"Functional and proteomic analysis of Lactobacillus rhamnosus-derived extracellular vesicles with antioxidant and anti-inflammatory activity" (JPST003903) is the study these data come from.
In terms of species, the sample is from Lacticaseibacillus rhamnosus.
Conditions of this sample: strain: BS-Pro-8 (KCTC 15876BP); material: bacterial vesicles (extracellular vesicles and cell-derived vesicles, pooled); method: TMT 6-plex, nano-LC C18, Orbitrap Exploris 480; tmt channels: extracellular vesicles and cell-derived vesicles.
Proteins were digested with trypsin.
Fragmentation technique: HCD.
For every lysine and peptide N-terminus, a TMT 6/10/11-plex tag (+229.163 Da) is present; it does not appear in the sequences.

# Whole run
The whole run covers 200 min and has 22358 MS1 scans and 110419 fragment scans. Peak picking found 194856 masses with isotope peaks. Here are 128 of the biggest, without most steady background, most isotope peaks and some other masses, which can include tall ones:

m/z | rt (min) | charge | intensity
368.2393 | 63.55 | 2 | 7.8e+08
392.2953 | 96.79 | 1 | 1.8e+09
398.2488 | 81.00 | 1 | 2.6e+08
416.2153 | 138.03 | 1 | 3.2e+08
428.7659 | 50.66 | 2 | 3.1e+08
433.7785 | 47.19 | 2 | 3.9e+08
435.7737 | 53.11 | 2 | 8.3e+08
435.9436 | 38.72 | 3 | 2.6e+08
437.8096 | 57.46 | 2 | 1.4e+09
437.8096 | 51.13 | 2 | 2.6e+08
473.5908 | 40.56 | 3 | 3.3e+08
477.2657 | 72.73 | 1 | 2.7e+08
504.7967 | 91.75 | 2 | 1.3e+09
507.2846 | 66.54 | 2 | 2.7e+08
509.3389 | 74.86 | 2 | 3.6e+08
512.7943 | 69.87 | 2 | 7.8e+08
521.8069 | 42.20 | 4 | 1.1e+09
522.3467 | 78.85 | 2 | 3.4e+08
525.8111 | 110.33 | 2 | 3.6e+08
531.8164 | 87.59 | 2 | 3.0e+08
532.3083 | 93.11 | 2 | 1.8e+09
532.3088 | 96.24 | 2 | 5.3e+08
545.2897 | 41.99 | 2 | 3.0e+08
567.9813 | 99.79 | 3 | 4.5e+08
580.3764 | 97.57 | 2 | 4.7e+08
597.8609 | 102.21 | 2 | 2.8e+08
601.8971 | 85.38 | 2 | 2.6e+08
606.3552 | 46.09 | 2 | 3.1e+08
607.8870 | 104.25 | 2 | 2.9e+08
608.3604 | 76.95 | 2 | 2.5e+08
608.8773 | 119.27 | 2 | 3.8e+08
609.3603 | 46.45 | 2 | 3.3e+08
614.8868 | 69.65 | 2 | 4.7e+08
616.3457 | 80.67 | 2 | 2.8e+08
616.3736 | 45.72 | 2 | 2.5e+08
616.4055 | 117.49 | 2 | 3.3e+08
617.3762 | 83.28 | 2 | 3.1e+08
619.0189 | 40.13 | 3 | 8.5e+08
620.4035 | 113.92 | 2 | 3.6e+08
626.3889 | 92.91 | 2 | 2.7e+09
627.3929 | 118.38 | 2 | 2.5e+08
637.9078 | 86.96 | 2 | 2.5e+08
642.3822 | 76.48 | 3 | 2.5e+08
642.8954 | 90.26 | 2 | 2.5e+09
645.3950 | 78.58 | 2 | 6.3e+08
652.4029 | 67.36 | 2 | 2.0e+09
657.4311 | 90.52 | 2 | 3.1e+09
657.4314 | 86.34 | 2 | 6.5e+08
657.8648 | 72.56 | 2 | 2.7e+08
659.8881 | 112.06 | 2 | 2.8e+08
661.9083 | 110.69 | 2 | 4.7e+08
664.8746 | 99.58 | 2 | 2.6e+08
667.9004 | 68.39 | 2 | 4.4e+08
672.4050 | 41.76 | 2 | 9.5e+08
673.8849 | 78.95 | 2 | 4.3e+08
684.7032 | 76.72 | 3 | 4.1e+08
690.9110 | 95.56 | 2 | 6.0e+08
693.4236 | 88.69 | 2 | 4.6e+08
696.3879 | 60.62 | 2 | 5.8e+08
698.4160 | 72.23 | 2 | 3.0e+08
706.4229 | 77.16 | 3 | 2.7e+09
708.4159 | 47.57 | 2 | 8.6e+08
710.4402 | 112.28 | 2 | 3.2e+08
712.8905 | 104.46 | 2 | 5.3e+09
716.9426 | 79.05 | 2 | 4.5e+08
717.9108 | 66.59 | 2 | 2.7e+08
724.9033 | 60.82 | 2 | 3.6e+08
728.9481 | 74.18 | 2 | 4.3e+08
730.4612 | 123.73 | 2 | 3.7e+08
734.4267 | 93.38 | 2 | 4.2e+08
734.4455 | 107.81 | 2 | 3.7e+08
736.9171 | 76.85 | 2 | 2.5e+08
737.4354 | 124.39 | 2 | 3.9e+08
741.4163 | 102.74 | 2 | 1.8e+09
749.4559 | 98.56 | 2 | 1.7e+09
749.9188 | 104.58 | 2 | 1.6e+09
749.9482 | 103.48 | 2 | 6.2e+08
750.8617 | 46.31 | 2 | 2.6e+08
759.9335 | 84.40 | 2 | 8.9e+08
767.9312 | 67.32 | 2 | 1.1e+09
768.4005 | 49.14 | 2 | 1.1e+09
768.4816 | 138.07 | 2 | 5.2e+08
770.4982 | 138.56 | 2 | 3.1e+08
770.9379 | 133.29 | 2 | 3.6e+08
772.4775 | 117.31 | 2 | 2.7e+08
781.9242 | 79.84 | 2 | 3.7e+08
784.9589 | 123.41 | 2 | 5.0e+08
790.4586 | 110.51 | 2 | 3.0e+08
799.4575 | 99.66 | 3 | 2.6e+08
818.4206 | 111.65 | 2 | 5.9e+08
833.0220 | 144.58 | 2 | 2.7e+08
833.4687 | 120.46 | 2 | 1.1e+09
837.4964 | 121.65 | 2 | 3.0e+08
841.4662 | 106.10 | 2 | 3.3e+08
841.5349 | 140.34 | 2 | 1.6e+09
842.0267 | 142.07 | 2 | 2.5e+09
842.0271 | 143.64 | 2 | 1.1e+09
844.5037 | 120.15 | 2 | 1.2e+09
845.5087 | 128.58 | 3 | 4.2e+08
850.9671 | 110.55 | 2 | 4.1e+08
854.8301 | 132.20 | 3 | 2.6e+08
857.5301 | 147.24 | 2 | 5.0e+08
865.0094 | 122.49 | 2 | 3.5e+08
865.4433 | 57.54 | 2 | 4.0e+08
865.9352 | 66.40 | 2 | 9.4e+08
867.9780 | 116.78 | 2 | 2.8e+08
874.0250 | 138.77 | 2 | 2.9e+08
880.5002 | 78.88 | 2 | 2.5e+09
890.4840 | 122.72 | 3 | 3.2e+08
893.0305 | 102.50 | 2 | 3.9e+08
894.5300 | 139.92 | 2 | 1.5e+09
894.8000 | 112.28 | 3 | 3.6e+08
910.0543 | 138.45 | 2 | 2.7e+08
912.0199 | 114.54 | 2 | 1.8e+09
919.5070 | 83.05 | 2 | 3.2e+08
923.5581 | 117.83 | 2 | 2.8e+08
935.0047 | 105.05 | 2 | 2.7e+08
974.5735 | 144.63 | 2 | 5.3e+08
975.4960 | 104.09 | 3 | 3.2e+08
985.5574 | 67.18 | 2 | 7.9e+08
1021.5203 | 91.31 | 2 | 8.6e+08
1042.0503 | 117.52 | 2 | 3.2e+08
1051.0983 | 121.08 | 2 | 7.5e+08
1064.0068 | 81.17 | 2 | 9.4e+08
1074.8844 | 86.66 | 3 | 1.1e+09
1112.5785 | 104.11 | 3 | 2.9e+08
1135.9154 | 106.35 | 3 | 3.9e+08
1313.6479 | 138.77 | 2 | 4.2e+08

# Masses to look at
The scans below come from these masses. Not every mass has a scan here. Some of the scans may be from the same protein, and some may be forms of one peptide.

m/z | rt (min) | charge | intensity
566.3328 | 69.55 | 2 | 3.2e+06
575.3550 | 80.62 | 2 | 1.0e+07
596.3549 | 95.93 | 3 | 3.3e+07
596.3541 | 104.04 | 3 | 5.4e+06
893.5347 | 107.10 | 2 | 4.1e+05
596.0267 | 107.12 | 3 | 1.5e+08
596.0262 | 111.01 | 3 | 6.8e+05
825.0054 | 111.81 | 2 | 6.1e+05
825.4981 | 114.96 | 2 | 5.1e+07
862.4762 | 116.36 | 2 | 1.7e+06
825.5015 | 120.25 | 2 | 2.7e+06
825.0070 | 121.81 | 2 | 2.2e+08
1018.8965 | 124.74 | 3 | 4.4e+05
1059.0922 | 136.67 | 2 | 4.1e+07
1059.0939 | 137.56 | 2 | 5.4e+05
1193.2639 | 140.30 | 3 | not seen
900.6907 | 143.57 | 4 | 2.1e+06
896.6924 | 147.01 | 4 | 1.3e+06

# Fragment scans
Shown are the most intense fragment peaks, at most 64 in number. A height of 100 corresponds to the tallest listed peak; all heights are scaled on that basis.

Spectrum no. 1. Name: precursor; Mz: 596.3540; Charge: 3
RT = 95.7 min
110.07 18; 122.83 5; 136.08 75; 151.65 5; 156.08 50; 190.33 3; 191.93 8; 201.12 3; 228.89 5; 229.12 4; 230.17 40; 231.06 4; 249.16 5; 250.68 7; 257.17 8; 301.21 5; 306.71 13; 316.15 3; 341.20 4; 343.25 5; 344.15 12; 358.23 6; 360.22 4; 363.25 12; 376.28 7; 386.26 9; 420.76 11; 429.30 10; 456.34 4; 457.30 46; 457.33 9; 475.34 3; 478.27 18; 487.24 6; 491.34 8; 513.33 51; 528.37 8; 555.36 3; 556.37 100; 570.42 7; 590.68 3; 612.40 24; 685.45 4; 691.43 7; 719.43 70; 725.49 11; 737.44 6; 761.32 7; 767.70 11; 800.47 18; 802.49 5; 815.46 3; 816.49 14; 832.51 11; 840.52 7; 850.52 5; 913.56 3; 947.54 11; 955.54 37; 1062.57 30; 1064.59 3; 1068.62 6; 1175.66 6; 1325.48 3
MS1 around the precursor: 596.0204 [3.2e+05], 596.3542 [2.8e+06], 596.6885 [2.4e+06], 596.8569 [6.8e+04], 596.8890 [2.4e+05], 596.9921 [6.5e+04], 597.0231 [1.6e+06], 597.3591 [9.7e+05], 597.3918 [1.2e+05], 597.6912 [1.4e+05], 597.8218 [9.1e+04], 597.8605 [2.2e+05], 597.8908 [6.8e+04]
Call: AGVVYIN[+0.9840]DIVKH (confidence 0.99)
Annotation:
110.07 18 "Imm-H"; 122.83 5 "n/a"; 136.08 75 "Imm-Y"; 151.65 5 "n/a"; 156.08 50 "y1"; 190.33 3 "n/a"; 191.93 8 "n/a"; 201.12 3 "IN[+0.9840]-CO internal"; 228.89 5 "n/a"; 229.12 4 "IN[+0.9840] internal"; 230.17 40 "whole tag"; 231.06 4 "N[+0.9840]D internal"; 249.16 5 "n/a"; 250.68 7 "n/a"; 257.17 8 "y2++"; 301.21 5 "b1"; 306.71 13 "y3++"; 316.15 3 "n/a"; 341.20 4 "n/a"; 343.25 5 "n/a"; 344.15 12 "IN[+0.9840]D internal"; 358.23 6 "b2"; 360.22 4 "n/a"; 363.25 12 "y4++"; 376.28 7 "n/a"; 386.26 9 "n/a"; 420.76 11 "y5++"; 429.30 10 "a3"; 456.34 4 "n/a"; 457.30 46 "b3"; 457.33 9 "VK internal"; 475.34 3 "n/a"; 478.27 18 "y6++"; 487.24 6 "n/a"; 491.34 8 "n/a"; 513.33 51 "y2"; 528.37 8 "a4"; 555.36 3 "n/a"; 556.37 100 "b4"; 570.42 7 "IVK internal"; 590.68 3 "prec-NH3+++"; 612.40 24 "y3"; 685.45 4 "n/a"; 691.43 7 "a5"; 719.43 70 "b5"; 725.49 11 "y4"; 737.44 6 "n/a"; 761.32 7 "n/a"; 767.70 11 "n/a"; 800.47 18 "n/a"; 802.49 5 "n/a"; 815.46 3 "n/a"; 816.49 14 "b11++"; 832.51 11 "b6"; 840.52 7 "y5"; 850.52 5 "n/a"; 913.56 3 "n/a"; 947.54 11 "b7"; 955.54 37 "y6"; 1062.57 30 "b8"; 1064.59 3 "n/a"; 1068.62 6 "y7"; 1175.66 6 "b9"; 1325.48 3 "n/a"

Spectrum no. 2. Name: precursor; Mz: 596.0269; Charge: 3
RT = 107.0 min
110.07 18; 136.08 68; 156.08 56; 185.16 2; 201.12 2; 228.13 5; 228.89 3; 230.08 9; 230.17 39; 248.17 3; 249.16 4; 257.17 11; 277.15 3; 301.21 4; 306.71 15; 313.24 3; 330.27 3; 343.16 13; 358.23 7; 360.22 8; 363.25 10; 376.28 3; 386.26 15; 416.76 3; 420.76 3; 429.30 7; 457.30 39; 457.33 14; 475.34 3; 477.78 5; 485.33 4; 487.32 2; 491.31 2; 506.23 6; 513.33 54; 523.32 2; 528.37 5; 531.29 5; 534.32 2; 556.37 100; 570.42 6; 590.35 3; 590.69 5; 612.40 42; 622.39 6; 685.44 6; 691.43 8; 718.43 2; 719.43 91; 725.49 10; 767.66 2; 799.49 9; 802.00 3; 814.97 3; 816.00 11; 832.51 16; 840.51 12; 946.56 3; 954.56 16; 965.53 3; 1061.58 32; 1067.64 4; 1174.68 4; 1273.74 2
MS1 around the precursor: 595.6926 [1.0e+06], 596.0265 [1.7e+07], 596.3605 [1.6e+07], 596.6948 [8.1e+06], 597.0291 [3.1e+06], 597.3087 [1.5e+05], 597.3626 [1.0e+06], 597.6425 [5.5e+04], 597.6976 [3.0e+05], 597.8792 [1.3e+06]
Against scan 1, the neutral mass is about 0.98 Da lighter. Shared peaks include scan 1's y2, y2++, y3, y3++, y4, y4++, y5 and y5++. Moved by the same mass, divided by the ion's charge: that scan's b7 to 946.56, b8 to 1061.58, b9 to 1174.68, b11++ to 816.00, y6 to 954.56.
Call: AGVVYINDIVKH (confidence 0.99)
Annotation:
110.07 18 "Imm-H"; 136.08 68 "Imm-Y"; 156.08 56 "y1"; 185.16 2 "n/a"; 201.12 2 "n/a"; 228.13 5 "IN internal"; 228.89 3 "n/a"; 230.08 9 "ND internal"; 230.17 39 "whole tag"; 248.17 3 "n/a"; 249.16 4 "YI-CO internal"; 257.17 11 "y2++"; 277.15 3 "YI internal"; 301.21 4 "b1"; 306.71 15 "y3++"; 313.24 3 "n/a"; 330.27 3 "n/a"; 343.16 13 "IND internal"; 358.23 7 "b2"; 360.22 8 "n/a"; 363.25 10 "y4++"; 376.28 3 "n/a"; 386.26 15 "n/a"; 416.76 3 "n/a"; 420.76 3 "y5++"; 429.30 7 "a3"; 457.30 39 "b3"; 457.33 14 "VK internal"; 475.34 3 "n/a"; 477.78 5 "y6++"; 485.33 4 "n/a"; 487.32 2 "n/a"; 491.31 2 "n/a"; 506.23 6 "YIND internal"; 513.33 54 "y2"; 523.32 2 "n/a"; 528.37 5 "a4"; 531.29 5 "n/a"; 534.32 2 "y7++"; 556.37 100 "b4"; 570.42 6 "IVK internal"; 590.35 3 "prec-NH3+++"; 590.69 5 "prec-NH3+++ iso1"; 612.40 42 "y3"; 622.39 6 "n/a"; 685.44 6 "DIVK internal"; 691.43 8 "a5"; 718.43 2 "n/a"; 719.43 91 "b5"; 725.49 10 "y4"; 767.66 2 "n/a"; 799.49 9 "n/a"; 802.00 3 "n/a"; 814.97 3 "n/a"; 816.00 11 "b11++"; 832.51 16 "b6"; 840.51 12 "y5"; 946.56 3 "b7"; 954.56 16 "y6"; 965.53 3 "n/a"; 1061.58 32 "b8"; 1067.64 4 "y7"; 1174.68 4 "b9"; 1273.74 2 "b10"

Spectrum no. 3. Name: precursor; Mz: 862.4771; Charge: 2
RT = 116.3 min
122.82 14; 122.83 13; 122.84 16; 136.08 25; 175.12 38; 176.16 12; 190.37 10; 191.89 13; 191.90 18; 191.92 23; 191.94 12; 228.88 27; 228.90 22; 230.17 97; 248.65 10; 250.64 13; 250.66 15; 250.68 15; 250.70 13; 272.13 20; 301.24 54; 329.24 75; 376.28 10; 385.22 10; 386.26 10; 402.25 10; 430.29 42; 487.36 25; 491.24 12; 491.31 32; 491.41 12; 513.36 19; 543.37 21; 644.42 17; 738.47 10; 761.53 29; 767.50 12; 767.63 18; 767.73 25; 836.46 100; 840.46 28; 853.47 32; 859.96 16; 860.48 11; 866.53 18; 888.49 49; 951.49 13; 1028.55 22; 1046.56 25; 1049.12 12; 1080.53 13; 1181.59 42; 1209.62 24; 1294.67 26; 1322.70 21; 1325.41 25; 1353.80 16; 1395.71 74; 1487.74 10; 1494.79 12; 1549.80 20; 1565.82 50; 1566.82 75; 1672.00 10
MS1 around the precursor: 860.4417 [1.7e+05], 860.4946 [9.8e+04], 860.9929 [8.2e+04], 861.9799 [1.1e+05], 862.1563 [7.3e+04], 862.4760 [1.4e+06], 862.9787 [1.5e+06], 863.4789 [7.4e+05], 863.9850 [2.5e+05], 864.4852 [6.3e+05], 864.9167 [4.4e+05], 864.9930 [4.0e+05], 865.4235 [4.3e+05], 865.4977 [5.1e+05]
Call: VTLTEDGTYLLNR (confidence 0.99)
Annotation:
122.82 14 "n/a"; 122.83 13 "n/a"; 122.84 16 "n/a"; 136.08 25 "Imm-Y"; 175.12 38 "y1"; 176.16 12 "n/a"; 190.37 10 "n/a"; 191.89 13 "n/a"; 191.90 18 "n/a"; 191.92 23 "n/a"; 191.94 12 "n/a"; 228.88 27 "n/a"; 228.90 22 "n/a"; 230.17 97 "whole tag"; 248.65 10 "n/a"; 250.64 13 "n/a"; 250.66 15 "n/a"; 250.68 15 "n/a"; 250.70 13 "n/a"; 272.13 20 "y2-NH3"; 301.24 54 "a1"; 329.24 75 "b1"; 376.28 10 "n/a"; 385.22 10 "y3-NH3"; 386.26 10 "n/a"; 402.25 10 "y3"; 430.29 42 "b2"; 487.36 25 "n/a"; 491.24 12 "n/a"; 491.31 32 "n/a"; 491.41 12 "n/a"; 513.36 19 "n/a"; 543.37 21 "b3"; 644.42 17 "b4"; 738.47 10 "n/a"; 761.53 29 "n/a"; 767.50 12 "n/a"; 767.63 18 "n/a"; 767.73 25 "n/a"; 836.46 100 "y7"; 840.46 28 "n/a"; 853.47 32 "prec-H2O++"; 859.96 16 "n/a"; 860.48 11 "n/a"; 866.53 18 "n/a"; 888.49 49 "b6"; 951.49 13 "y8"; 1028.55 22 "b8-H2O"; 1046.56 25 "b8"; 1049.12 12 "n/a"; 1080.53 13 "y9"; 1181.59 42 "y10"; 1209.62 24 "b9"; 1294.67 26 "y11"; 1322.70 21 "b10"; 1325.41 25 "n/a"; 1353.80 16 "n/a"; 1395.71 74 "y12"; 1487.74 10 "n/a"; 1494.79 12 "n/a"; 1549.80 20 "n/a"; 1565.82 50 "n/a"; 1566.82 75 "n/a"; 1672.00 10 "n/a"

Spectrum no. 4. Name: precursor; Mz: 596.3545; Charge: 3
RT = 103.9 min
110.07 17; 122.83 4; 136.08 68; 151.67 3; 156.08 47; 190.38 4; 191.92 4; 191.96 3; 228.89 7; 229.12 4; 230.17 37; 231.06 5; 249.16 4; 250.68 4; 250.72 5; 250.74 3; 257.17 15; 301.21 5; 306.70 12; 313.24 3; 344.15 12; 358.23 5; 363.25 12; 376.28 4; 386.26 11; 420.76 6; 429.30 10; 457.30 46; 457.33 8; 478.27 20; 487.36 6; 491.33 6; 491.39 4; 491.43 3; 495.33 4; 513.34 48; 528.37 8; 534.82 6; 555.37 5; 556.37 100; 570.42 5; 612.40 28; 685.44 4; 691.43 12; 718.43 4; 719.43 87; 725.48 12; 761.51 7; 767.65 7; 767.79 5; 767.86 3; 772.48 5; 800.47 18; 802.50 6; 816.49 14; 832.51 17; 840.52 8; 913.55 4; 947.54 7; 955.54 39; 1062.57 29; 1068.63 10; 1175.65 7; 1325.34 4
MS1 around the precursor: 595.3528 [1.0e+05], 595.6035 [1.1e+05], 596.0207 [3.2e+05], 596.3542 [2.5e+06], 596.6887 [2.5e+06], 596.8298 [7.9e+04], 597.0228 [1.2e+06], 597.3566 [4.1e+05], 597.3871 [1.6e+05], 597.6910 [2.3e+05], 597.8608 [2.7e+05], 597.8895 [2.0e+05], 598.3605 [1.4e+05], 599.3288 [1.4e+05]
The same precursor as scan 1, but 8 min later. Recurring here: scan 1's y3++, y4, y4++, y5, y5++, y6, y6++ and y7.
Call: AGVVYIN[+0.9840]DIVKH (confidence 0.99)
Annotation:
110.07 17 "Imm-H"; 122.83 4 "n/a"; 136.08 68 "Imm-Y"; 151.67 3 "n/a"; 156.08 47 "y1"; 190.38 4 "n/a"; 191.92 4 "n/a"; 191.96 3 "n/a"; 228.89 7 "n/a"; 229.12 4 "IN[+0.9840] internal"; 230.17 37 "whole tag"; 231.06 5 "N[+0.9840]D internal"; 249.16 4 "n/a"; 250.68 4 "n/a"; 250.72 5 "n/a"; 250.74 3 "n/a"; 257.17 15 "y2++"; 301.21 5 "b1"; 306.70 12 "y3++"; 313.24 3 "n/a"; 344.15 12 "IN[+0.9840]D internal"; 358.23 5 "b2"; 363.25 12 "y4++"; 376.28 4 "n/a"; 386.26 11 "n/a"; 420.76 6 "y5++"; 429.30 10 "a3"; 457.30 46 "b3"; 457.33 8 "VK internal"; 478.27 20 "y6++"; 487.36 6 "n/a"; 491.33 6 "n/a"; 491.39 4 "n/a"; 491.43 3 "n/a"; 495.33 4 "y2-H2O"; 513.34 48 "y2"; 528.37 8 "a4"; 534.82 6 "y7++"; 555.37 5 "n/a"; 556.37 100 "b4"; 570.42 5 "IVK internal"; 612.40 28 "y3"; 685.44 4 "DIVK internal"; 691.43 12 "a5"; 718.43 4 "n/a"; 719.43 87 "b5"; 725.48 12 "y4"; 761.51 7 "n/a"; 767.65 7 "n/a"; 767.79 5 "n/a"; 767.86 3 "n/a"; 772.48 5 "n/a"; 800.47 18 "n/a"; 802.50 6 "n/a"; 816.49 14 "b11++"; 832.51 17 "b6"; 840.52 8 "y5"; 913.55 4 "n/a"; 947.54 7 "b7"; 955.54 39 "y6"; 1062.57 29 "b8"; 1068.63 10 "y7"; 1175.65 7 "b9"; 1325.34 4 "n/a"

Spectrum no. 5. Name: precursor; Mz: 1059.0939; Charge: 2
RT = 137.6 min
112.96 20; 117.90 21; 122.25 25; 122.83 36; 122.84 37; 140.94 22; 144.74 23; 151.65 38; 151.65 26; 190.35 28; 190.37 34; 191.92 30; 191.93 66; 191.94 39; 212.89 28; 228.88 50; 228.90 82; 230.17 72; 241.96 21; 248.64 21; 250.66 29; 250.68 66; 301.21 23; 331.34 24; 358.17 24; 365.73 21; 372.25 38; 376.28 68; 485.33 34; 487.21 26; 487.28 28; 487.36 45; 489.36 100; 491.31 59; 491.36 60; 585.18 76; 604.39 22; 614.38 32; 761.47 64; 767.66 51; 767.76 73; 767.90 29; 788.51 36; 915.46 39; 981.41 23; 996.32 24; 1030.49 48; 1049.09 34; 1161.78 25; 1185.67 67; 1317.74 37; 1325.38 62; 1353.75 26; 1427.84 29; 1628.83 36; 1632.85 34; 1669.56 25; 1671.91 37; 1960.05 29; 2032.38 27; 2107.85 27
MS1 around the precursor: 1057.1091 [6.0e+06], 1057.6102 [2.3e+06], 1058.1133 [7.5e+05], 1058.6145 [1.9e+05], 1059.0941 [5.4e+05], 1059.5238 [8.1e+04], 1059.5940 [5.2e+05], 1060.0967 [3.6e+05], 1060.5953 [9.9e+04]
Call: AAIEGEDDVTVLADLK (confidence 0.99)
Annotation:
112.96 20 "n/a"; 117.90 21 "n/a"; 122.25 25 "n/a"; 122.83 36 "n/a"; 122.84 37 "n/a"; 140.94 22 "n/a"; 144.74 23 "n/a"; 151.65 38 "n/a"; 151.65 26 "n/a"; 190.35 28 "n/a"; 190.37 34 "n/a"; 191.92 30 "n/a"; 191.93 66 "n/a"; 191.94 39 "n/a"; 212.89 28 "n/a"; 228.88 50 "n/a"; 228.90 82 "n/a"; 230.17 72 "whole tag"; 241.96 21 "n/a"; 248.64 21 "n/a"; 250.66 29 "n/a"; 250.68 66 "n/a"; 301.21 23 "b1"; 331.34 24 "n/a"; 358.17 24 "n/a"; 365.73 21 "n/a"; 372.25 38 "b2"; 376.28 68 "y1"; 485.33 34 "b3"; 487.21 26 "n/a"; 487.28 28 "n/a"; 487.36 45 "n/a"; 489.36 100 "y2"; 491.31 59 "n/a"; 491.36 60 "n/a"; 585.18 76 "n/a"; 604.39 22 "y3"; 614.38 32 "b4"; 761.47 64 "n/a"; 767.66 51 "n/a"; 767.76 73 "n/a"; 767.90 29 "n/a"; 788.51 36 "y5"; 915.46 39 "b7"; 981.41 23 "n/a"; 996.32 24 "n/a"; 1030.49 48 "b8"; 1049.09 34 "n/a"; 1161.78 25 "n/a"; 1185.67 67 "n/a"; 1317.74 37 "y10"; 1325.38 62 "n/a"; 1353.75 26 "n/a"; 1427.84 29 "n/a"; 1628.83 36 "b14"; 1632.85 34 "y13"; 1669.56 25 "n/a"; 1671.91 37 "n/a"; 1960.05 29 "n/a"; 2032.38 27 "n/a"; 2107.85 27 "n/a"

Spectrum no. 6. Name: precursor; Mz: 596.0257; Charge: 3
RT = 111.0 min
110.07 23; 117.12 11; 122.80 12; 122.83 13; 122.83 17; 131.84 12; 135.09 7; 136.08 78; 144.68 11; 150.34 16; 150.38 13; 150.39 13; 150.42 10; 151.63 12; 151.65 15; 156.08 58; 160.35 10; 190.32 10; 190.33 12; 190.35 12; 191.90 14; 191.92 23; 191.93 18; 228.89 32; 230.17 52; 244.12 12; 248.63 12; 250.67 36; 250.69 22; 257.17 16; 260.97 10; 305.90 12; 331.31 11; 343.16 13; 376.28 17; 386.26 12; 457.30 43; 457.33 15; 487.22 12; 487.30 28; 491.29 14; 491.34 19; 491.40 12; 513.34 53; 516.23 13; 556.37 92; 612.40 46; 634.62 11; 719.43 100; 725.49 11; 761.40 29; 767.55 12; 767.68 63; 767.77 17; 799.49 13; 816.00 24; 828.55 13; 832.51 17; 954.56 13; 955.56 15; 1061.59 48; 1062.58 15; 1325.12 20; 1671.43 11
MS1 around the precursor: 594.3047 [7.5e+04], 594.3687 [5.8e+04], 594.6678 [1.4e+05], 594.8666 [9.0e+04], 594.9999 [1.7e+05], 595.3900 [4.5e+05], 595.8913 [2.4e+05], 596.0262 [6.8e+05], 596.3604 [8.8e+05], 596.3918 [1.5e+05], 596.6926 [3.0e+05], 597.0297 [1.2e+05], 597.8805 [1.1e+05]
Same precursor as scan 2, but 4 min later. Recurring here: scan 2's b8, b11++, y1, y2, y2++, y3, y4 and y6.
Call: AGVVYINDIVKH (confidence 0.99)
Annotation:
110.07 23 "Imm-H"; 117.12 11 "n/a"; 122.80 12 "n/a"; 122.83 13 "n/a"; 122.83 17 "n/a"; 131.84 12 "n/a"; 135.09 7 "n/a"; 136.08 78 "Imm-Y"; 144.68 11 "n/a"; 150.34 16 "n/a"; 150.38 13 "n/a"; 150.39 13 "n/a"; 150.42 10 "n/a"; 151.63 12 "n/a"; 151.65 15 "n/a"; 156.08 58 "y1"; 160.35 10 "n/a"; 190.32 10 "n/a"; 190.33 12 "n/a"; 190.35 12 "n/a"; 191.90 14 "n/a"; 191.92 23 "n/a"; 191.93 18 "n/a"; 228.89 32 "n/a"; 230.17 52 "whole tag"; 244.12 12 "n/a"; 248.63 12 "n/a"; 250.67 36 "n/a"; 250.69 22 "n/a"; 257.17 16 "y2++"; 260.97 10 "n/a"; 305.90 12 "n/a"; 331.31 11 "n/a"; 343.16 13 "IND internal"; 376.28 17 "n/a"; 386.26 12 "n/a"; 457.30 43 "b3"; 457.33 15 "VK internal"; 487.22 12 "n/a"; 487.30 28 "n/a"; 491.29 14 "n/a"; 491.34 19 "n/a"; 491.40 12 "n/a"; 513.34 53 "y2"; 516.23 13 "n/a"; 556.37 92 "b4"; 612.40 46 "y3"; 634.62 11 "n/a"; 719.43 100 "b5"; 725.49 11 "y4"; 761.40 29 "n/a"; 767.55 12 "n/a"; 767.68 63 "n/a"; 767.77 17 "n/a"; 799.49 13 "n/a"; 816.00 24 "b11++"; 828.55 13 "n/a"; 832.51 17 "b6"; 954.56 13 "y6"; 955.56 15 "y6 iso1"; 1061.59 48 "b8"; 1062.58 15 "n/a"; 1325.12 20 "n/a"; 1671.43 11 "n/a"

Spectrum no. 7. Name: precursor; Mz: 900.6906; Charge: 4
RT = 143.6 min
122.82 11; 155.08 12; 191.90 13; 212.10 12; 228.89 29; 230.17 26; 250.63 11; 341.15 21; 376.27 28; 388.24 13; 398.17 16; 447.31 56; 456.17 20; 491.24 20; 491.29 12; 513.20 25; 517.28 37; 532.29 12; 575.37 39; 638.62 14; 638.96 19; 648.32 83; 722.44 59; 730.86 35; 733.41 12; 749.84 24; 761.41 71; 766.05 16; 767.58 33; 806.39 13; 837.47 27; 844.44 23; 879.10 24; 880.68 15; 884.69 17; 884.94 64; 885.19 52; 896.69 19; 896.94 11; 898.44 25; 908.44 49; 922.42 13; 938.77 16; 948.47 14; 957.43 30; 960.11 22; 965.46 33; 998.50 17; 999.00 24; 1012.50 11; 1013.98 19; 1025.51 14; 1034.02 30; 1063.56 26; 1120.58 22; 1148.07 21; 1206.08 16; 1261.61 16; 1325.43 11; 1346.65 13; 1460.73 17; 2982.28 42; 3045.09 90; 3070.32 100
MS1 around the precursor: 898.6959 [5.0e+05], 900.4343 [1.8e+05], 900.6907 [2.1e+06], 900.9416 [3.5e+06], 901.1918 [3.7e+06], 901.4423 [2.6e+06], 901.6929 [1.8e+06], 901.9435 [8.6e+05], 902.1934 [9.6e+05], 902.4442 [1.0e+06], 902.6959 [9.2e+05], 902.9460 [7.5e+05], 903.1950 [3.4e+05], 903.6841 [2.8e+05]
Call: SAEMIM[+15.9949]GPQDDIATVALLPNEGPEDFQAK and a calcium ion in place of two protons (+37.947 Da), position not fixed by the fragments (confidence 0.90)
Annotation:
122.82 11 "n/a"; 155.08 12 "GP internal"; 191.90 13 "n/a"; 212.10 12 "PN internal"; 228.89 29 "n/a"; 230.17 26 "whole tag"; 250.63 11 "n/a"; 341.15 21 "PQD internal"; 376.27 28 "y1"; 388.24 13 "b2"; 398.17 16 "GPQD internal"; 447.31 56 "y2"; 456.17 20 "PQDD internal"; 491.24 20 "n/a"; 491.29 12 "n/a"; 513.20 25 "n/a"; 517.28 37 "b3"; 532.29 12 "y7++"; 575.37 39 "y3"; 638.62 14 "n/a"; 638.96 19 "n/a"; 648.32 83 "b4"; 722.44 59 "y4"; 730.86 35 "n/a"; 733.41 12 "a5"; 749.84 24 "y11++"; 761.41 71 "b5"; 766.05 16 "n/a"; 767.58 33 "n/a"; 806.39 13 "n/a"; 837.47 27 "y5"; 844.44 23 "b6-CH4SO"; 879.10 24 "n/a"; 880.68 15 "n/a"; 884.69 17 "prec-CH4SO++++"; 884.94 64 "prec-CH4SO++++ iso1"; 885.19 52 "prec-CH4SO++++ iso2"; 896.69 19 "n/a"; 896.94 11 "n/a"; 898.44 25 "y14++"; 908.44 49 "b6"; 922.42 13 "n/a"; 938.77 16 "n/a"; 948.47 14 "n/a"; 957.43 30 "n/a"; 960.11 22 "n/a"; 965.46 33 "b7"; 998.50 17 "y16++"; 999.00 24 "y16++ iso1"; 1012.50 11 "n/a"; 1013.98 19 "n/a"; 1025.51 14 "y17-NH3++"; 1034.02 30 "y17++"; 1063.56 26 "y7"; 1120.58 22 "y8"; 1148.07 21 "y19++"; 1206.08 16 "n/a"; 1261.61 16 "n/a"; 1325.43 11 "n/a"; 1346.65 13 "y23++"; 1460.73 17 "n/a"; 2982.28 42 "n/a"; 3045.09 90 "n/a"; 3070.32 100 "n/a"

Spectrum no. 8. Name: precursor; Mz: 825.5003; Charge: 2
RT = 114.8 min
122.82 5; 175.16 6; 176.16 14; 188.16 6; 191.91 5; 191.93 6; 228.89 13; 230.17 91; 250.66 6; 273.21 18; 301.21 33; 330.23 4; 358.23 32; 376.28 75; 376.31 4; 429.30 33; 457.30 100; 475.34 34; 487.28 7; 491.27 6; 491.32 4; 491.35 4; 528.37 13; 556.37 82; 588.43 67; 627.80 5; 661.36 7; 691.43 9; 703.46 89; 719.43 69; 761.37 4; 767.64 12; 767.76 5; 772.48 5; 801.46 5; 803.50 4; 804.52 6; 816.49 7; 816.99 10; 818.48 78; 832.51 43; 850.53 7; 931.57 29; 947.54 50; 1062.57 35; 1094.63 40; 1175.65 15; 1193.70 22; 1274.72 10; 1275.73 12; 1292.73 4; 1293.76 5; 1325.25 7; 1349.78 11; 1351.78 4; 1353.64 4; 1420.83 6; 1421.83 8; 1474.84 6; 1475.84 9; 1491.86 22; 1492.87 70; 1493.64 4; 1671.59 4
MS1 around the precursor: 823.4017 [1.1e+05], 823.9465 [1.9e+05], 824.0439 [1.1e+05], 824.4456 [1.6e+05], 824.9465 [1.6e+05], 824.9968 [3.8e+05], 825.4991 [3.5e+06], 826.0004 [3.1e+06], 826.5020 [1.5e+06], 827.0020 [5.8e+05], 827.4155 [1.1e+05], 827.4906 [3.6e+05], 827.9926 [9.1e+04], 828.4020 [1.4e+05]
Against scan 1, this peptide measures about 137.05 Da lighter. Shared peaks include that scan's b2, b3, b4, b5, b6, b7, b8 and b9. Moved by the same mass: that scan's y2 to 376.28 (y1 here), y3 to 475.34 (y2 here), y4 to 588.43 (y3 here), y5 to 703.46 (y4 here), y6 to 818.48 (y5 here).
Call: AGVVYIN[+0.9840]DIVK (confidence 0.99)
Annotation:
122.82 5 "n/a"; 175.16 6 "n/a"; 176.16 14 "n/a"; 188.16 6 "n/a"; 191.91 5 "n/a"; 191.93 6 "n/a"; 228.89 13 "n/a"; 230.17 91 "whole tag"; 250.66 6 "n/a"; 273.21 18 "a1"; 301.21 33 "b1"; 330.23 4 "a2"; 358.23 32 "b2"; 376.28 75 "y1"; 376.31 4 "n/a"; 429.30 33 "a3"; 457.30 100 "b3"; 475.34 34 "y2"; 487.28 7 "n/a"; 491.27 6 "n/a"; 491.32 4 "n/a"; 491.35 4 "n/a"; 528.37 13 "a4"; 556.37 82 "b4"; 588.43 67 "y3"; 627.80 5 "n/a"; 661.36 7 "n/a"; 691.43 9 "a5"; 703.46 89 "y4"; 719.43 69 "b5"; 761.37 4 "n/a"; 767.64 12 "n/a"; 767.76 5 "n/a"; 772.48 5 "n/a"; 801.46 5 "y5-NH3"; 803.50 4 "n/a"; 804.52 6 "a6"; 816.49 7 "prec-H2O++"; 816.99 10 "prec-H2O++ iso1"; 818.48 78 "y5"; 832.51 43 "b6"; 850.53 7 "n/a"; 931.57 29 "y6"; 947.54 50 "b7"; 1062.57 35 "b8"; 1094.63 40 "y7"; 1175.65 15 "b9"; 1193.70 22 "y8"; 1274.72 10 "b10"; 1275.73 12 "b10 iso1"; 1292.73 4 "n/a"; 1293.76 5 "n/a"; 1325.25 7 "n/a"; 1349.78 11 "y10"; 1351.78 4 "n/a"; 1353.64 4 "n/a"; 1420.83 6 "n/a"; 1421.83 8 "n/a"; 1474.84 6 "n/a"; 1475.84 9 "n/a"; 1491.86 22 "n/a"; 1492.87 70 "n/a"; 1493.64 4 "n/a"; 1671.59 4 "n/a"

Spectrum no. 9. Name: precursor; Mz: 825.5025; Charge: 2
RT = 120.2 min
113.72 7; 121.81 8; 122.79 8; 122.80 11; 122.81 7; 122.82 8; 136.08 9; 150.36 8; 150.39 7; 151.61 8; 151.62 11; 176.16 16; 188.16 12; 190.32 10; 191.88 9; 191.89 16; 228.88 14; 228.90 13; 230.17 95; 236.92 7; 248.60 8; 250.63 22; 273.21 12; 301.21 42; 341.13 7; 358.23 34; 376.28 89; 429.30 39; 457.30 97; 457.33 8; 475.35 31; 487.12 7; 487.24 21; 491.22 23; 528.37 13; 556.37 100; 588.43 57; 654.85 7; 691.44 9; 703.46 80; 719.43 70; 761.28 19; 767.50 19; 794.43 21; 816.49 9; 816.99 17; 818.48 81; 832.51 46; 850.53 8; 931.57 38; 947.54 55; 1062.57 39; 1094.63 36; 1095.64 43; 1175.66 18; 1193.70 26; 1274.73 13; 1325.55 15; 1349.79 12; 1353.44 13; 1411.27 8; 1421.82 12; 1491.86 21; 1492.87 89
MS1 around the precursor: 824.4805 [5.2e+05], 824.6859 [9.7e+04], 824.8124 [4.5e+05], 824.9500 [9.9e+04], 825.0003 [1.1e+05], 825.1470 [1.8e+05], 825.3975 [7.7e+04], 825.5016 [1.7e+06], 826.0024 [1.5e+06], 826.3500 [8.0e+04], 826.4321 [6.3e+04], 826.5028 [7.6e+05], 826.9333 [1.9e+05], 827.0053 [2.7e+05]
The same precursor as scan 8, but 5 min later. Shared peaks include that scan's y2, y3, y4, y5, y6, y7, y8 and y10.
Call: AGVVYIN[+0.9840]DIVK (confidence 0.99)
Annotation:
113.72 7 "n/a"; 121.81 8 "n/a"; 122.79 8 "n/a"; 122.80 11 "n/a"; 122.81 7 "n/a"; 122.82 8 "n/a"; 136.08 9 "Imm-Y"; 150.36 8 "n/a"; 150.39 7 "n/a"; 151.61 8 "n/a"; 151.62 11 "n/a"; 176.16 16 "n/a"; 188.16 12 "n/a"; 190.32 10 "n/a"; 191.88 9 "n/a"; 191.89 16 "n/a"; 228.88 14 "n/a"; 228.90 13 "n/a"; 230.17 95 "whole tag"; 236.92 7 "n/a"; 248.60 8 "n/a"; 250.63 22 "n/a"; 273.21 12 "a1"; 301.21 42 "b1"; 341.13 7 "n/a"; 358.23 34 "b2"; 376.28 89 "y1"; 429.30 39 "a3"; 457.30 97 "b3"; 457.33 8 "y2-H2O"; 475.35 31 "y2"; 487.12 7 "n/a"; 487.24 21 "n/a"; 491.22 23 "n/a"; 528.37 13 "a4"; 556.37 100 "b4"; 588.43 57 "y3"; 654.85 7 "n/a"; 691.44 9 "a5"; 703.46 80 "y4"; 719.43 70 "b5"; 761.28 19 "n/a"; 767.50 19 "n/a"; 794.43 21 "n/a"; 816.49 9 "prec-H2O++"; 816.99 17 "prec-H2O++ iso1"; 818.48 81 "y5"; 832.51 46 "b6"; 850.53 8 "n/a"; 931.57 38 "y6"; 947.54 55 "b7"; 1062.57 39 "b8"; 1094.63 36 "y7"; 1095.64 43 "y7 iso1"; 1175.66 18 "b9"; 1193.70 26 "y8"; 1274.73 13 "b10"; 1325.55 15 "n/a"; 1349.79 12 "y10"; 1353.44 13 "n/a"; 1411.27 8 "n/a"; 1421.82 12 "n/a"; 1491.86 21 "n/a"; 1492.87 89 "n/a"

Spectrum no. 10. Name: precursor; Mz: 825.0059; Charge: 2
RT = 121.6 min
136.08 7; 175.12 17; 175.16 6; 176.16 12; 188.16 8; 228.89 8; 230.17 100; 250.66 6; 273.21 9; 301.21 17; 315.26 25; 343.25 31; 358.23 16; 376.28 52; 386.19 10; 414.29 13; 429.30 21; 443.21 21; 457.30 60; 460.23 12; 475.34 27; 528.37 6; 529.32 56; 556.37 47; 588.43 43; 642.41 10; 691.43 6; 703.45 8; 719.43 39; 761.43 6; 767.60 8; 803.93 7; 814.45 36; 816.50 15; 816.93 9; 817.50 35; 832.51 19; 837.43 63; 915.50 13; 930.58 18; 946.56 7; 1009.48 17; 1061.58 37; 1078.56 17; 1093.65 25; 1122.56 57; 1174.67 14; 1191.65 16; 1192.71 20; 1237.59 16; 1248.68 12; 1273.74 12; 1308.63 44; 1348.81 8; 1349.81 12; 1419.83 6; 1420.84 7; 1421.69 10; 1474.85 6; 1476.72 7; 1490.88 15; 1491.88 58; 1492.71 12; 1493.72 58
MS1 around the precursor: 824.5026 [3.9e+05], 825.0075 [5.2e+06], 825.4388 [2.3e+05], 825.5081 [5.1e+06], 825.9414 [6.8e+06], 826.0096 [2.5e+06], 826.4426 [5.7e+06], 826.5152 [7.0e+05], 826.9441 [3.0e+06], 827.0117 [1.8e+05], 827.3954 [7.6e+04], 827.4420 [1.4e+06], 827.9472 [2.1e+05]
Against scan 8, the neutral mass is about 0.99 Da lighter. The peaks in common include scan 8's b3, b4, b5, b6, y1, y2, y3 and y4. Shifted by that mass: scan 8's b7 to 946.56, b8 to 1061.58, b9 to 1174.67, b10 to 1273.74, y5 to 817.50.
Call: AGVVYINDIVK (confidence 0.99)
Annotation:
136.08 7 "Imm-Y"; 175.12 17 "n/a"; 175.16 6 "n/a"; 176.16 12 "n/a"; 188.16 8 "n/a"; 228.89 8 "n/a"; 230.17 100 "whole tag"; 250.66 6 "n/a"; 273.21 9 "a1"; 301.21 17 "b1"; 315.26 25 "n/a"; 343.25 31 "n/a"; 358.23 16 "b2"; 376.28 52 "y1"; 386.19 10 "n/a"; 414.29 13 "n/a"; 429.30 21 "a3"; 443.21 21 "n/a"; 457.30 60 "b3"; 460.23 12 "n/a"; 475.34 27 "y2"; 528.37 6 "a4"; 529.32 56 "n/a"; 556.37 47 "b4"; 588.43 43 "y3"; 642.41 10 "n/a"; 691.43 6 "a5"; 703.45 8 "y4"; 719.43 39 "b5"; 761.43 6 "n/a"; 767.60 8 "n/a"; 803.93 7 "n/a"; 814.45 36 "n/a"; 816.50 15 "prec-NH3++"; 816.93 9 "n/a"; 817.50 35 "y5"; 832.51 19 "b6"; 837.43 63 "n/a"; 915.50 13 "n/a"; 930.58 18 "y6"; 946.56 7 "b7"; 1009.48 17 "n/a"; 1061.58 37 "b8"; 1078.56 17 "n/a"; 1093.65 25 "y7"; 1122.56 57 "n/a"; 1174.67 14 "b9"; 1191.65 16 "n/a"; 1192.71 20 "y8"; 1237.59 16 "n/a"; 1248.68 12 "n/a"; 1273.74 12 "b10"; 1308.63 44 "n/a"; 1348.81 8 "y10"; 1349.81 12 "y10 iso1"; 1419.83 6 "n/a"; 1420.84 7 "n/a"; 1421.69 10 "n/a"; 1474.85 6 "n/a"; 1476.72 7 "n/a"; 1490.88 15 "n/a"; 1491.88 58 "n/a"; 1492.71 12 "n/a"; 1493.72 58 "n/a"
Probable co-eluting peptide: IADIGDTYIGPMR, charge 2, m/z 825.94; its peaks: 175.12 y1, 414.29 b2, 460.23 y4, 529.32 b3, 642.41 b4, 814.45 b6, 837.43 y7, 915.50 b7, 1009.48 y9, 1078.56 b8, 1122.56 y10, 1191.65 b9, 1237.59 y11, 1308.63 y12

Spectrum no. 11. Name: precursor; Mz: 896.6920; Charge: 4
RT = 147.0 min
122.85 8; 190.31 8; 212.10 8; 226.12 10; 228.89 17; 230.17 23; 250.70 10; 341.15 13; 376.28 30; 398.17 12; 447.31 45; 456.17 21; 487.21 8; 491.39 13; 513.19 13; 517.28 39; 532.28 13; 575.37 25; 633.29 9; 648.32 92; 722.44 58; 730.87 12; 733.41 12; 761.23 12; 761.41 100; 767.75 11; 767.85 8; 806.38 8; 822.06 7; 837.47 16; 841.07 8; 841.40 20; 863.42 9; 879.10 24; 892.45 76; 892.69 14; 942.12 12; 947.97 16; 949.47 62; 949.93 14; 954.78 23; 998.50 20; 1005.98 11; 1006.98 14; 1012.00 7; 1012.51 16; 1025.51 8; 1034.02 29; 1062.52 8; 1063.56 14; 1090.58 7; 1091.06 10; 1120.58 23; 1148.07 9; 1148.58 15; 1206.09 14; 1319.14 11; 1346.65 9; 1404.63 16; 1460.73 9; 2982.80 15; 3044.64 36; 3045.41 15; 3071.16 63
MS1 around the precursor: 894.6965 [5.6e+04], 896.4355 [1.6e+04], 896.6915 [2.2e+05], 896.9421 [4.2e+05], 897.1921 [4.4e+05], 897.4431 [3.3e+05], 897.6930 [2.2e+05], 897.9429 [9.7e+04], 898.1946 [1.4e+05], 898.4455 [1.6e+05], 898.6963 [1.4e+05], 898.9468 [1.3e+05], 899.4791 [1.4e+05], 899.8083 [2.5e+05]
Call: none found

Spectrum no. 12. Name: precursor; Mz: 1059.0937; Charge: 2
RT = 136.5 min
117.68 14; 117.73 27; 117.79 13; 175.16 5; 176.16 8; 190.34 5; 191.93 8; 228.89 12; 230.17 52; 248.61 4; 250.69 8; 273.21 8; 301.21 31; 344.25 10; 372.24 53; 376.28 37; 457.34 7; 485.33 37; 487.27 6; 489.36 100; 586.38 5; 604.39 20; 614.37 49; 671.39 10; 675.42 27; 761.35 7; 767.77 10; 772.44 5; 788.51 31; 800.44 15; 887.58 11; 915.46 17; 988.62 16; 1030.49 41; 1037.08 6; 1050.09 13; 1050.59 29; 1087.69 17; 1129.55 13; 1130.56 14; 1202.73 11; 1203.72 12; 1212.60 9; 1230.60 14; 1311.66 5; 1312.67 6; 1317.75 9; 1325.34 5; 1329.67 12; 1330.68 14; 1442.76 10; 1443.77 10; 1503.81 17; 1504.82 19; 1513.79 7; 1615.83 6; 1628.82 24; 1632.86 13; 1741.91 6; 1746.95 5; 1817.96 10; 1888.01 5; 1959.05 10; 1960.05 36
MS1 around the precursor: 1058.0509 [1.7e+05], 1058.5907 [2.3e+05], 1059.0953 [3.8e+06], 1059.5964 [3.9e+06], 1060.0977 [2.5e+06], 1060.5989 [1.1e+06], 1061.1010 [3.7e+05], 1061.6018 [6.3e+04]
The same precursor as scan 5. Shared peaks include that scan's b8, b14, y1, y2, y3, y5, y10 and y13.
Call: AAIEGEDDVTVLADLK (confidence 0.99)
Annotation:
117.68 14 "n/a"; 117.73 27 "n/a"; 117.79 13 "n/a"; 175.16 5 "n/a"; 176.16 8 "n/a"; 190.34 5 "n/a"; 191.93 8 "n/a"; 228.89 12 "n/a"; 230.17 52 "whole tag"; 248.61 4 "n/a"; 250.69 8 "n/a"; 273.21 8 "a1"; 301.21 31 "b1"; 344.25 10 "a2"; 372.24 53 "b2"; 376.28 37 "y1"; 457.34 7 "a3"; 485.33 37 "b3"; 487.27 6 "n/a"; 489.36 100 "y2"; 586.38 5 "y3-H2O"; 604.39 20 "y3"; 614.37 49 "b4"; 671.39 10 "b5"; 675.42 27 "y4"; 761.35 7 "n/a"; 767.77 10 "n/a"; 772.44 5 "a6"; 788.51 31 "y5"; 800.44 15 "b6"; 887.58 11 "y6"; 915.46 17 "b7"; 988.62 16 "y7"; 1030.49 41 "b8"; 1037.08 6 "n/a"; 1050.09 13 "prec-H2O++"; 1050.59 29 "prec-NH3++"; 1087.69 17 "y8"; 1129.55 13 "b9"; 1130.56 14 "b9 iso1"; 1202.73 11 "y9"; 1203.72 12 "y9 iso1"; 1212.60 9 "b10-H2O"; 1230.60 14 "b10"; 1311.66 5 "b11-H2O"; 1312.67 6 "b11-H2O iso1"; 1317.75 9 "y10"; 1325.34 5 "n/a"; 1329.67 12 "b11"; 1330.68 14 "b11 iso1"; 1442.76 10 "b12"; 1443.77 10 "b12 iso1"; 1503.81 17 "y12"; 1504.82 19 "y12 iso1"; 1513.79 7 "b13"; 1615.83 6 "y13-NH3"; 1628.82 24 "b14"; 1632.86 13 "y13"; 1741.91 6 "b15"; 1746.95 5 "n/a"; 1817.96 10 "n/a"; 1888.01 5 "n/a"; 1959.05 10 "n/a"; 1960.05 36 "n/a"

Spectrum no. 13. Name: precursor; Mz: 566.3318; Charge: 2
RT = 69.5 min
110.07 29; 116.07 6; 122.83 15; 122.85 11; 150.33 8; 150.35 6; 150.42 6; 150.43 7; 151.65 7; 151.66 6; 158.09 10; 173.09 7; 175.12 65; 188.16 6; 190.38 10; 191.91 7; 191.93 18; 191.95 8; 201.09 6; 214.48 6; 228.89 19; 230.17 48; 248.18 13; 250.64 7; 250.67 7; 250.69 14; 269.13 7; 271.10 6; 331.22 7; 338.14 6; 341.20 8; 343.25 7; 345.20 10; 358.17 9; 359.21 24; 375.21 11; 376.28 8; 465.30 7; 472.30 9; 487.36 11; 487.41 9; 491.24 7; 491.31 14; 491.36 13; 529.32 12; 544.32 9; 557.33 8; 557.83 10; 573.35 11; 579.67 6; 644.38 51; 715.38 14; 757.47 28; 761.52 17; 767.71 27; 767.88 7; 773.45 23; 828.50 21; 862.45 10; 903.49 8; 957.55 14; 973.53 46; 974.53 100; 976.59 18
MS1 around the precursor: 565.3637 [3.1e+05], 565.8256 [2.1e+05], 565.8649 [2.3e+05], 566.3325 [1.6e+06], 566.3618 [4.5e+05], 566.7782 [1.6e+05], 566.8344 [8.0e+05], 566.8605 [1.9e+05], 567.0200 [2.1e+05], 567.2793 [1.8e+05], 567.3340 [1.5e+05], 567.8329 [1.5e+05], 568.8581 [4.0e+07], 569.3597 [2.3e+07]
Call: ELTAIAER (confidence 0.99)
Annotation:
110.07 29 "n/a"; 116.07 6 "n/a"; 122.83 15 "n/a"; 122.85 11 "n/a"; 150.33 8 "n/a"; 150.35 6 "n/a"; 150.42 6 "n/a"; 150.43 7 "n/a"; 151.65 7 "n/a"; 151.66 6 "n/a"; 158.09 10 "y1-NH3"; 173.09 7 "n/a"; 175.12 65 "y1"; 188.16 6 "n/a"; 190.38 10 "n/a"; 191.91 7 "n/a"; 191.93 18 "n/a"; 191.95 8 "n/a"; 201.09 6 "n/a"; 214.48 6 "n/a"; 228.89 19 "n/a"; 230.17 48 "whole tag"; 248.18 13 "n/a"; 250.64 7 "n/a"; 250.67 7 "n/a"; 250.69 14 "n/a"; 269.13 7 "n/a"; 271.10 6 "n/a"; 331.22 7 "a1"; 338.14 6 "n/a"; 341.20 8 "n/a"; 343.25 7 "n/a"; 345.20 10 "n/a"; 358.17 9 "y3-NH3"; 359.21 24 "b1"; 375.21 11 "n/a"; 376.28 8 "n/a"; 465.30 7 "n/a"; 472.30 9 "b2"; 487.36 11 "n/a"; 487.41 9 "n/a"; 491.24 7 "n/a"; 491.31 14 "n/a"; 491.36 13 "n/a"; 529.32 12 "n/a"; 544.32 9 "n/a"; 557.33 8 "prec-H2O++"; 557.83 10 "prec-H2O++ iso1"; 573.35 11 "b3"; 579.67 6 "n/a"; 644.38 51 "b4"; 715.38 14 "n/a"; 757.47 28 "b5"; 761.52 17 "n/a"; 767.71 27 "n/a"; 767.88 7 "n/a"; 773.45 23 "y7"; 828.50 21 "b6"; 862.45 10 "n/a"; 903.49 8 "n/a"; 957.55 14 "b7"; 973.53 46 "n/a"; 974.53 100 "n/a"; 976.59 18 "n/a"

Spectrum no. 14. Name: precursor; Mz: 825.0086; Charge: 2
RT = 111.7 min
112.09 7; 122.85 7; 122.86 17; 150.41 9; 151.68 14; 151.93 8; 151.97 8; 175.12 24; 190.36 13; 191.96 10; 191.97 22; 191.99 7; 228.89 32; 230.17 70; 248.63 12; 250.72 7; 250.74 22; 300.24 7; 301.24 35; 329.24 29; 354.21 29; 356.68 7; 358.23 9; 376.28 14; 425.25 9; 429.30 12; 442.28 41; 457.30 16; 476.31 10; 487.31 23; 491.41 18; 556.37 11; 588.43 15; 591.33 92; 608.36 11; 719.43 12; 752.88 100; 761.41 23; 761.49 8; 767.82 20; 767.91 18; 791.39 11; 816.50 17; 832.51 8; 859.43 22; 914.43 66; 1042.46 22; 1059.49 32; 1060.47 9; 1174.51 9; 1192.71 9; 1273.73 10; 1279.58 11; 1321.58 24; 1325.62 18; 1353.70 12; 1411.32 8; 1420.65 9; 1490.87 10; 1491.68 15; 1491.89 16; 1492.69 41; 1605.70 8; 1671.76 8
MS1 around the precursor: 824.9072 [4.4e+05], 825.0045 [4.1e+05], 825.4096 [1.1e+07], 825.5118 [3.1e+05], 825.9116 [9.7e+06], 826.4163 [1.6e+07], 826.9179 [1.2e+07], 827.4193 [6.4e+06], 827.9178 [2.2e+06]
Same precursor as scan 10, but 10 min earlier. Recurring here: that scan's b3, b4, b5, b6, b10, y1, y3 and y8.
Call: AGVVYINDIVK (confidence 0.90)
Annotation:
112.09 7 "n/a"; 122.85 7 "n/a"; 122.86 17 "n/a"; 150.41 9 "n/a"; 151.68 14 "n/a"; 151.93 8 "n/a"; 151.97 8 "n/a"; 175.12 24 "n/a"; 190.36 13 "n/a"; 191.96 10 "n/a"; 191.97 22 "n/a"; 191.99 7 "n/a"; 228.89 32 "n/a"; 230.17 70 "whole tag"; 248.63 12 "n/a"; 250.72 7 "n/a"; 250.74 22 "n/a"; 300.24 7 "n/a"; 301.24 35 "n/a"; 329.24 29 "n/a"; 354.21 29 "n/a"; 356.68 7 "n/a"; 358.23 9 "b2"; 376.28 14 "y1"; 425.25 9 "n/a"; 429.30 12 "a3"; 442.28 41 "n/a"; 457.30 16 "b3"; 476.31 10 "n/a"; 487.31 23 "n/a"; 491.41 18 "n/a"; 556.37 11 "b4"; 588.43 15 "y3"; 591.33 92 "n/a"; 608.36 11 "n/a"; 719.43 12 "b5"; 752.88 100 "n/a"; 761.41 23 "n/a"; 761.49 8 "n/a"; 767.82 20 "n/a"; 767.91 18 "n/a"; 791.39 11 "n/a"; 816.50 17 "prec-NH3++"; 832.51 8 "b6"; 859.43 22 "n/a"; 914.43 66 "n/a"; 1042.46 22 "n/a"; 1059.49 32 "n/a"; 1060.47 9 "n/a"; 1174.51 9 "n/a"; 1192.71 9 "y8"; 1273.73 10 "b10"; 1279.58 11 "n/a"; 1321.58 24 "n/a"; 1325.62 18 "n/a"; 1353.70 12 "n/a"; 1411.32 8 "n/a"; 1420.65 9 "n/a"; 1490.87 10 "n/a"; 1491.68 15 "n/a"; 1491.89 16 "n/a"; 1492.69 41 "n/a"; 1605.70 8 "n/a"; 1671.76 8 "n/a"

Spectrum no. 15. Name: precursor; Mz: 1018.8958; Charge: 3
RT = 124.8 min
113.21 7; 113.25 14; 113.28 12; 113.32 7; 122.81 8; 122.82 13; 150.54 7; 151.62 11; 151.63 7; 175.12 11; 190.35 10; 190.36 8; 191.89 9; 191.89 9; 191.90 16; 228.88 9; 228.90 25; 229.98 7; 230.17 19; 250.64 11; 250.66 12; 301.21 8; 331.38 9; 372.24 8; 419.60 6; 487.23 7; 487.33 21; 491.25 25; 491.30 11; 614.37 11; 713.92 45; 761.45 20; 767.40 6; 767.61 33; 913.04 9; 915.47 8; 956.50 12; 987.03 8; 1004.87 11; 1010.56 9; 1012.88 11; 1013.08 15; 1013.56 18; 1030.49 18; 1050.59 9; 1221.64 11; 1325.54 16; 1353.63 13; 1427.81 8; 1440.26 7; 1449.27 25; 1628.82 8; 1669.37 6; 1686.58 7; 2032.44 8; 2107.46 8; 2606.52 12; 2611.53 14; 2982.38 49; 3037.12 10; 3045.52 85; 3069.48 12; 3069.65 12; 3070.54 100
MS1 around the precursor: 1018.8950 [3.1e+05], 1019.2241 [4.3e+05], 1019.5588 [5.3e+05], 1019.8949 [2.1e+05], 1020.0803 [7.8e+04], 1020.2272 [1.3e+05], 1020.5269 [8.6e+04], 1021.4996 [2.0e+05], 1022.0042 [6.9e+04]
Against scan 5, the neutral mass is about 937.49 Da heavier. The peaks in common include scan 5's b1, b2, b4, b7, b8 and b14.
Call: AAIEGEDDVTVLADLKGGTPNNVAAR (confidence 0.90)
Annotation:
113.21 7 "n/a"; 113.25 14 "n/a"; 113.28 12 "n/a"; 113.32 7 "n/a"; 122.81 8 "n/a"; 122.82 13 "n/a"; 150.54 7 "n/a"; 151.62 11 "n/a"; 151.63 7 "n/a"; 175.12 11 "y1"; 190.35 10 "n/a"; 190.36 8 "n/a"; 191.89 9 "n/a"; 191.89 9 "n/a"; 191.90 16 "n/a"; 228.88 9 "n/a"; 228.90 25 "n/a"; 229.98 7 "n/a"; 230.17 19 "whole tag"; 250.64 11 "n/a"; 250.66 12 "n/a"; 301.21 8 "b1"; 331.38 9 "n/a"; 372.24 8 "b2"; 419.60 6 "n/a"; 487.23 7 "n/a"; 487.33 21 "n/a"; 491.25 25 "n/a"; 491.30 11 "n/a"; 614.37 11 "b4"; 713.92 45 "y12++"; 761.45 20 "n/a"; 767.40 6 "n/a"; 767.61 33 "n/a"; 913.04 9 "y16++"; 915.47 8 "b7"; 956.50 12 "y10"; 987.03 8 "n/a"; 1004.87 11 "n/a"; 1010.56 9 "n/a"; 1012.88 11 "prec-H2O+++"; 1013.08 15 "y18++"; 1013.56 18 "n/a"; 1030.49 18 "b8"; 1050.59 9 "n/a"; 1221.64 11 "n/a"; 1325.54 16 "n/a"; 1353.63 13 "n/a"; 1427.81 8 "n/a"; 1440.26 7 "n/a"; 1449.27 25 "n/a"; 1628.82 8 "b14"; 1669.37 6 "n/a"; 1686.58 7 "n/a"; 2032.44 8 "n/a"; 2107.46 8 "n/a"; 2606.52 12 "n/a"; 2611.53 14 "n/a"; 2982.38 49 "n/a"; 3037.12 10 "n/a"; 3045.52 85 "n/a"; 3069.48 12 "n/a"; 3069.65 12 "n/a"; 3070.54 100 "n/a"

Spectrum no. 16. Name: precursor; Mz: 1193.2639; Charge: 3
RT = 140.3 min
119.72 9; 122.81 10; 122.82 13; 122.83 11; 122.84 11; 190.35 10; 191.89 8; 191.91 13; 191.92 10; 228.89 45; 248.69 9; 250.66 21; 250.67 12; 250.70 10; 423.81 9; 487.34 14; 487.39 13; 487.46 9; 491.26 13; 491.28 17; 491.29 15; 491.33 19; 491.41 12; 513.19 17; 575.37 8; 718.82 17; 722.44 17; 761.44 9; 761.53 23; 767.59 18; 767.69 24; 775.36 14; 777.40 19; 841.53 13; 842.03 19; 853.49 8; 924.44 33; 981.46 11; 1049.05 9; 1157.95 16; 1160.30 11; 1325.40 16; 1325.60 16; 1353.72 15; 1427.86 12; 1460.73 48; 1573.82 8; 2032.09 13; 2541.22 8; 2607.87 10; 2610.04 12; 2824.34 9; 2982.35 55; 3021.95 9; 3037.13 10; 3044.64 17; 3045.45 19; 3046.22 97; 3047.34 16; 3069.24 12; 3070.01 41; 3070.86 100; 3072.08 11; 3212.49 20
Call: SAEM[+15.9949]IM[+15.9949]GPQDDIATVALLPNEGPEDFQAK (confidence 0.90)
Annotation:
119.72 9 "n/a"; 122.81 10 "n/a"; 122.82 13 "n/a"; 122.83 11 "n/a"; 122.84 11 "n/a"; 190.35 10 "n/a"; 191.89 8 "n/a"; 191.91 13 "n/a"; 191.92 10 "n/a"; 228.89 45 "n/a"; 248.69 9 "n/a"; 250.66 21 "n/a"; 250.67 12 "n/a"; 250.70 10 "n/a"; 423.81 9 "n/a"; 487.34 14 "n/a"; 487.39 13 "n/a"; 487.46 9 "n/a"; 491.26 13 "n/a"; 491.28 17 "n/a"; 491.29 15 "n/a"; 491.33 19 "n/a"; 491.41 12 "n/a"; 513.19 17 "n/a"; 575.37 8 "y3"; 718.82 17 "n/a"; 722.44 17 "y4"; 761.44 9 "n/a"; 761.53 23 "n/a"; 767.59 18 "n/a"; 767.69 24 "n/a"; 775.36 14 "n/a"; 777.40 19 "b5"; 841.53 13 "n/a"; 842.03 19 "n/a"; 853.49 8 "n/a"; 924.44 33 "b6"; 981.46 11 "b7"; 1049.05 9 "n/a"; 1157.95 16 "n/a"; 1160.30 11 "n/a"; 1325.40 16 "n/a"; 1325.60 16 "n/a"; 1353.72 15 "n/a"; 1427.86 12 "n/a"; 1460.73 48 "y11"; 1573.82 8 "y12"; 2032.09 13 "n/a"; 2541.22 8 "n/a"; 2607.87 10 "n/a"; 2610.04 12 "n/a"; 2824.34 9 "n/a"; 2982.35 55 "n/a"; 3021.95 9 "n/a"; 3037.13 10 "n/a"; 3044.64 17 "n/a"; 3045.45 19 "n/a"; 3046.22 97 "n/a"; 3047.34 16 "n/a"; 3069.24 12 "n/a"; 3070.01 41 "n/a"; 3070.86 100 "n/a"; 3072.08 11 "n/a"; 3212.49 20 "n/a"

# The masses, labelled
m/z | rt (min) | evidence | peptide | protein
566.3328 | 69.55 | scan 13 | ELTAIAER | LysR family transcriptional regulator (A0AAP8LWX1)
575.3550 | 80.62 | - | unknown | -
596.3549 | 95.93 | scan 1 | AGVVYIN[+0.9840]DIVKH | PTS fructose transporter subunit IIA (A0A5P5Z9H6)
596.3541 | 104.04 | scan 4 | AGVVYIN[+0.9840]DIVKH | PTS fructose transporter subunit IIA (A0A5P5Z9H6)
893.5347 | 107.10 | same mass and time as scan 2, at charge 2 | AGVVYINDIVKH | PTS fructose transporter subunit IIA (A0A5P5Z9H6)
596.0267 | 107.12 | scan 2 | AGVVYINDIVKH | PTS fructose transporter subunit IIA (A0A5P5Z9H6)
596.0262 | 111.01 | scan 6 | AGVVYINDIVKH | PTS fructose transporter subunit IIA (A0A5P5Z9H6)
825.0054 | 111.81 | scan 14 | AGVVYINDIVK | PTS fructose transporter subunit IIA (A0A5P5Z9H6)
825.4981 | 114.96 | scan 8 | AGVVYIN[+0.9840]DIVK | PTS fructose transporter subunit IIA (A0A5P5Z9H6)
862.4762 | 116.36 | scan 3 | VTLTEDGTYLLNR | LysR family transcriptional regulator (A0AAP8LWX1)
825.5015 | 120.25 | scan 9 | AGVVYIN[+0.9840]DIVK | PTS fructose transporter subunit IIA (A0A5P5Z9H6)
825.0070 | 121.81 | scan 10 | AGVVYINDIVK | PTS fructose transporter subunit IIA (A0A5P5Z9H6)
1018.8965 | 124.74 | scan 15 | AAIEGEDDVTVLADLKGGTPNNVAAR | PTS fructose transporter subunit IIA (A0A5P5Z9H6)
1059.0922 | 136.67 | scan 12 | AAIEGEDDVTVLADLK | PTS fructose transporter subunit IIA (A0A5P5Z9H6)
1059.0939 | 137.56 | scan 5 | AAIEGEDDVTVLADLK | PTS fructose transporter subunit IIA (A0A5P5Z9H6)
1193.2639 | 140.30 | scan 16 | SAEM[+15.9949]IM[+15.9949]GPQDDIATVALLPNEGPEDFQAK | PTS fructose transporter subunit IIA (A0A5P5Z9H6)
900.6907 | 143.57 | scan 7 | SAEMIM[+15.9949]GPQDDIATVALLPNEGPEDFQAK with a calcium ion in place of two protons (+37.947 Da) (unlocalised) | PTS fructose transporter subunit IIA (A0A5P5Z9H6)
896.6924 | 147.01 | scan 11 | unknown | -

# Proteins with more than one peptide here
- Scans 1, 2, 4, 5, 6, 7, 8, 9, 10, 12, 14, 15 and 16: 5 peptides of PTS fructose transporter subunit IIA (BWR10_01640, A0A5P5Z9H6). These scans cover residues 19-47, 50-75 and 115-126 of its 126 residues.
- Scans 3 and 13: 2 peptides of LysR family transcriptional regulator (CYJ91_01895, A0AAP8LWX1). These scans cover residues 55-67 and 70-77 of its 296 residues.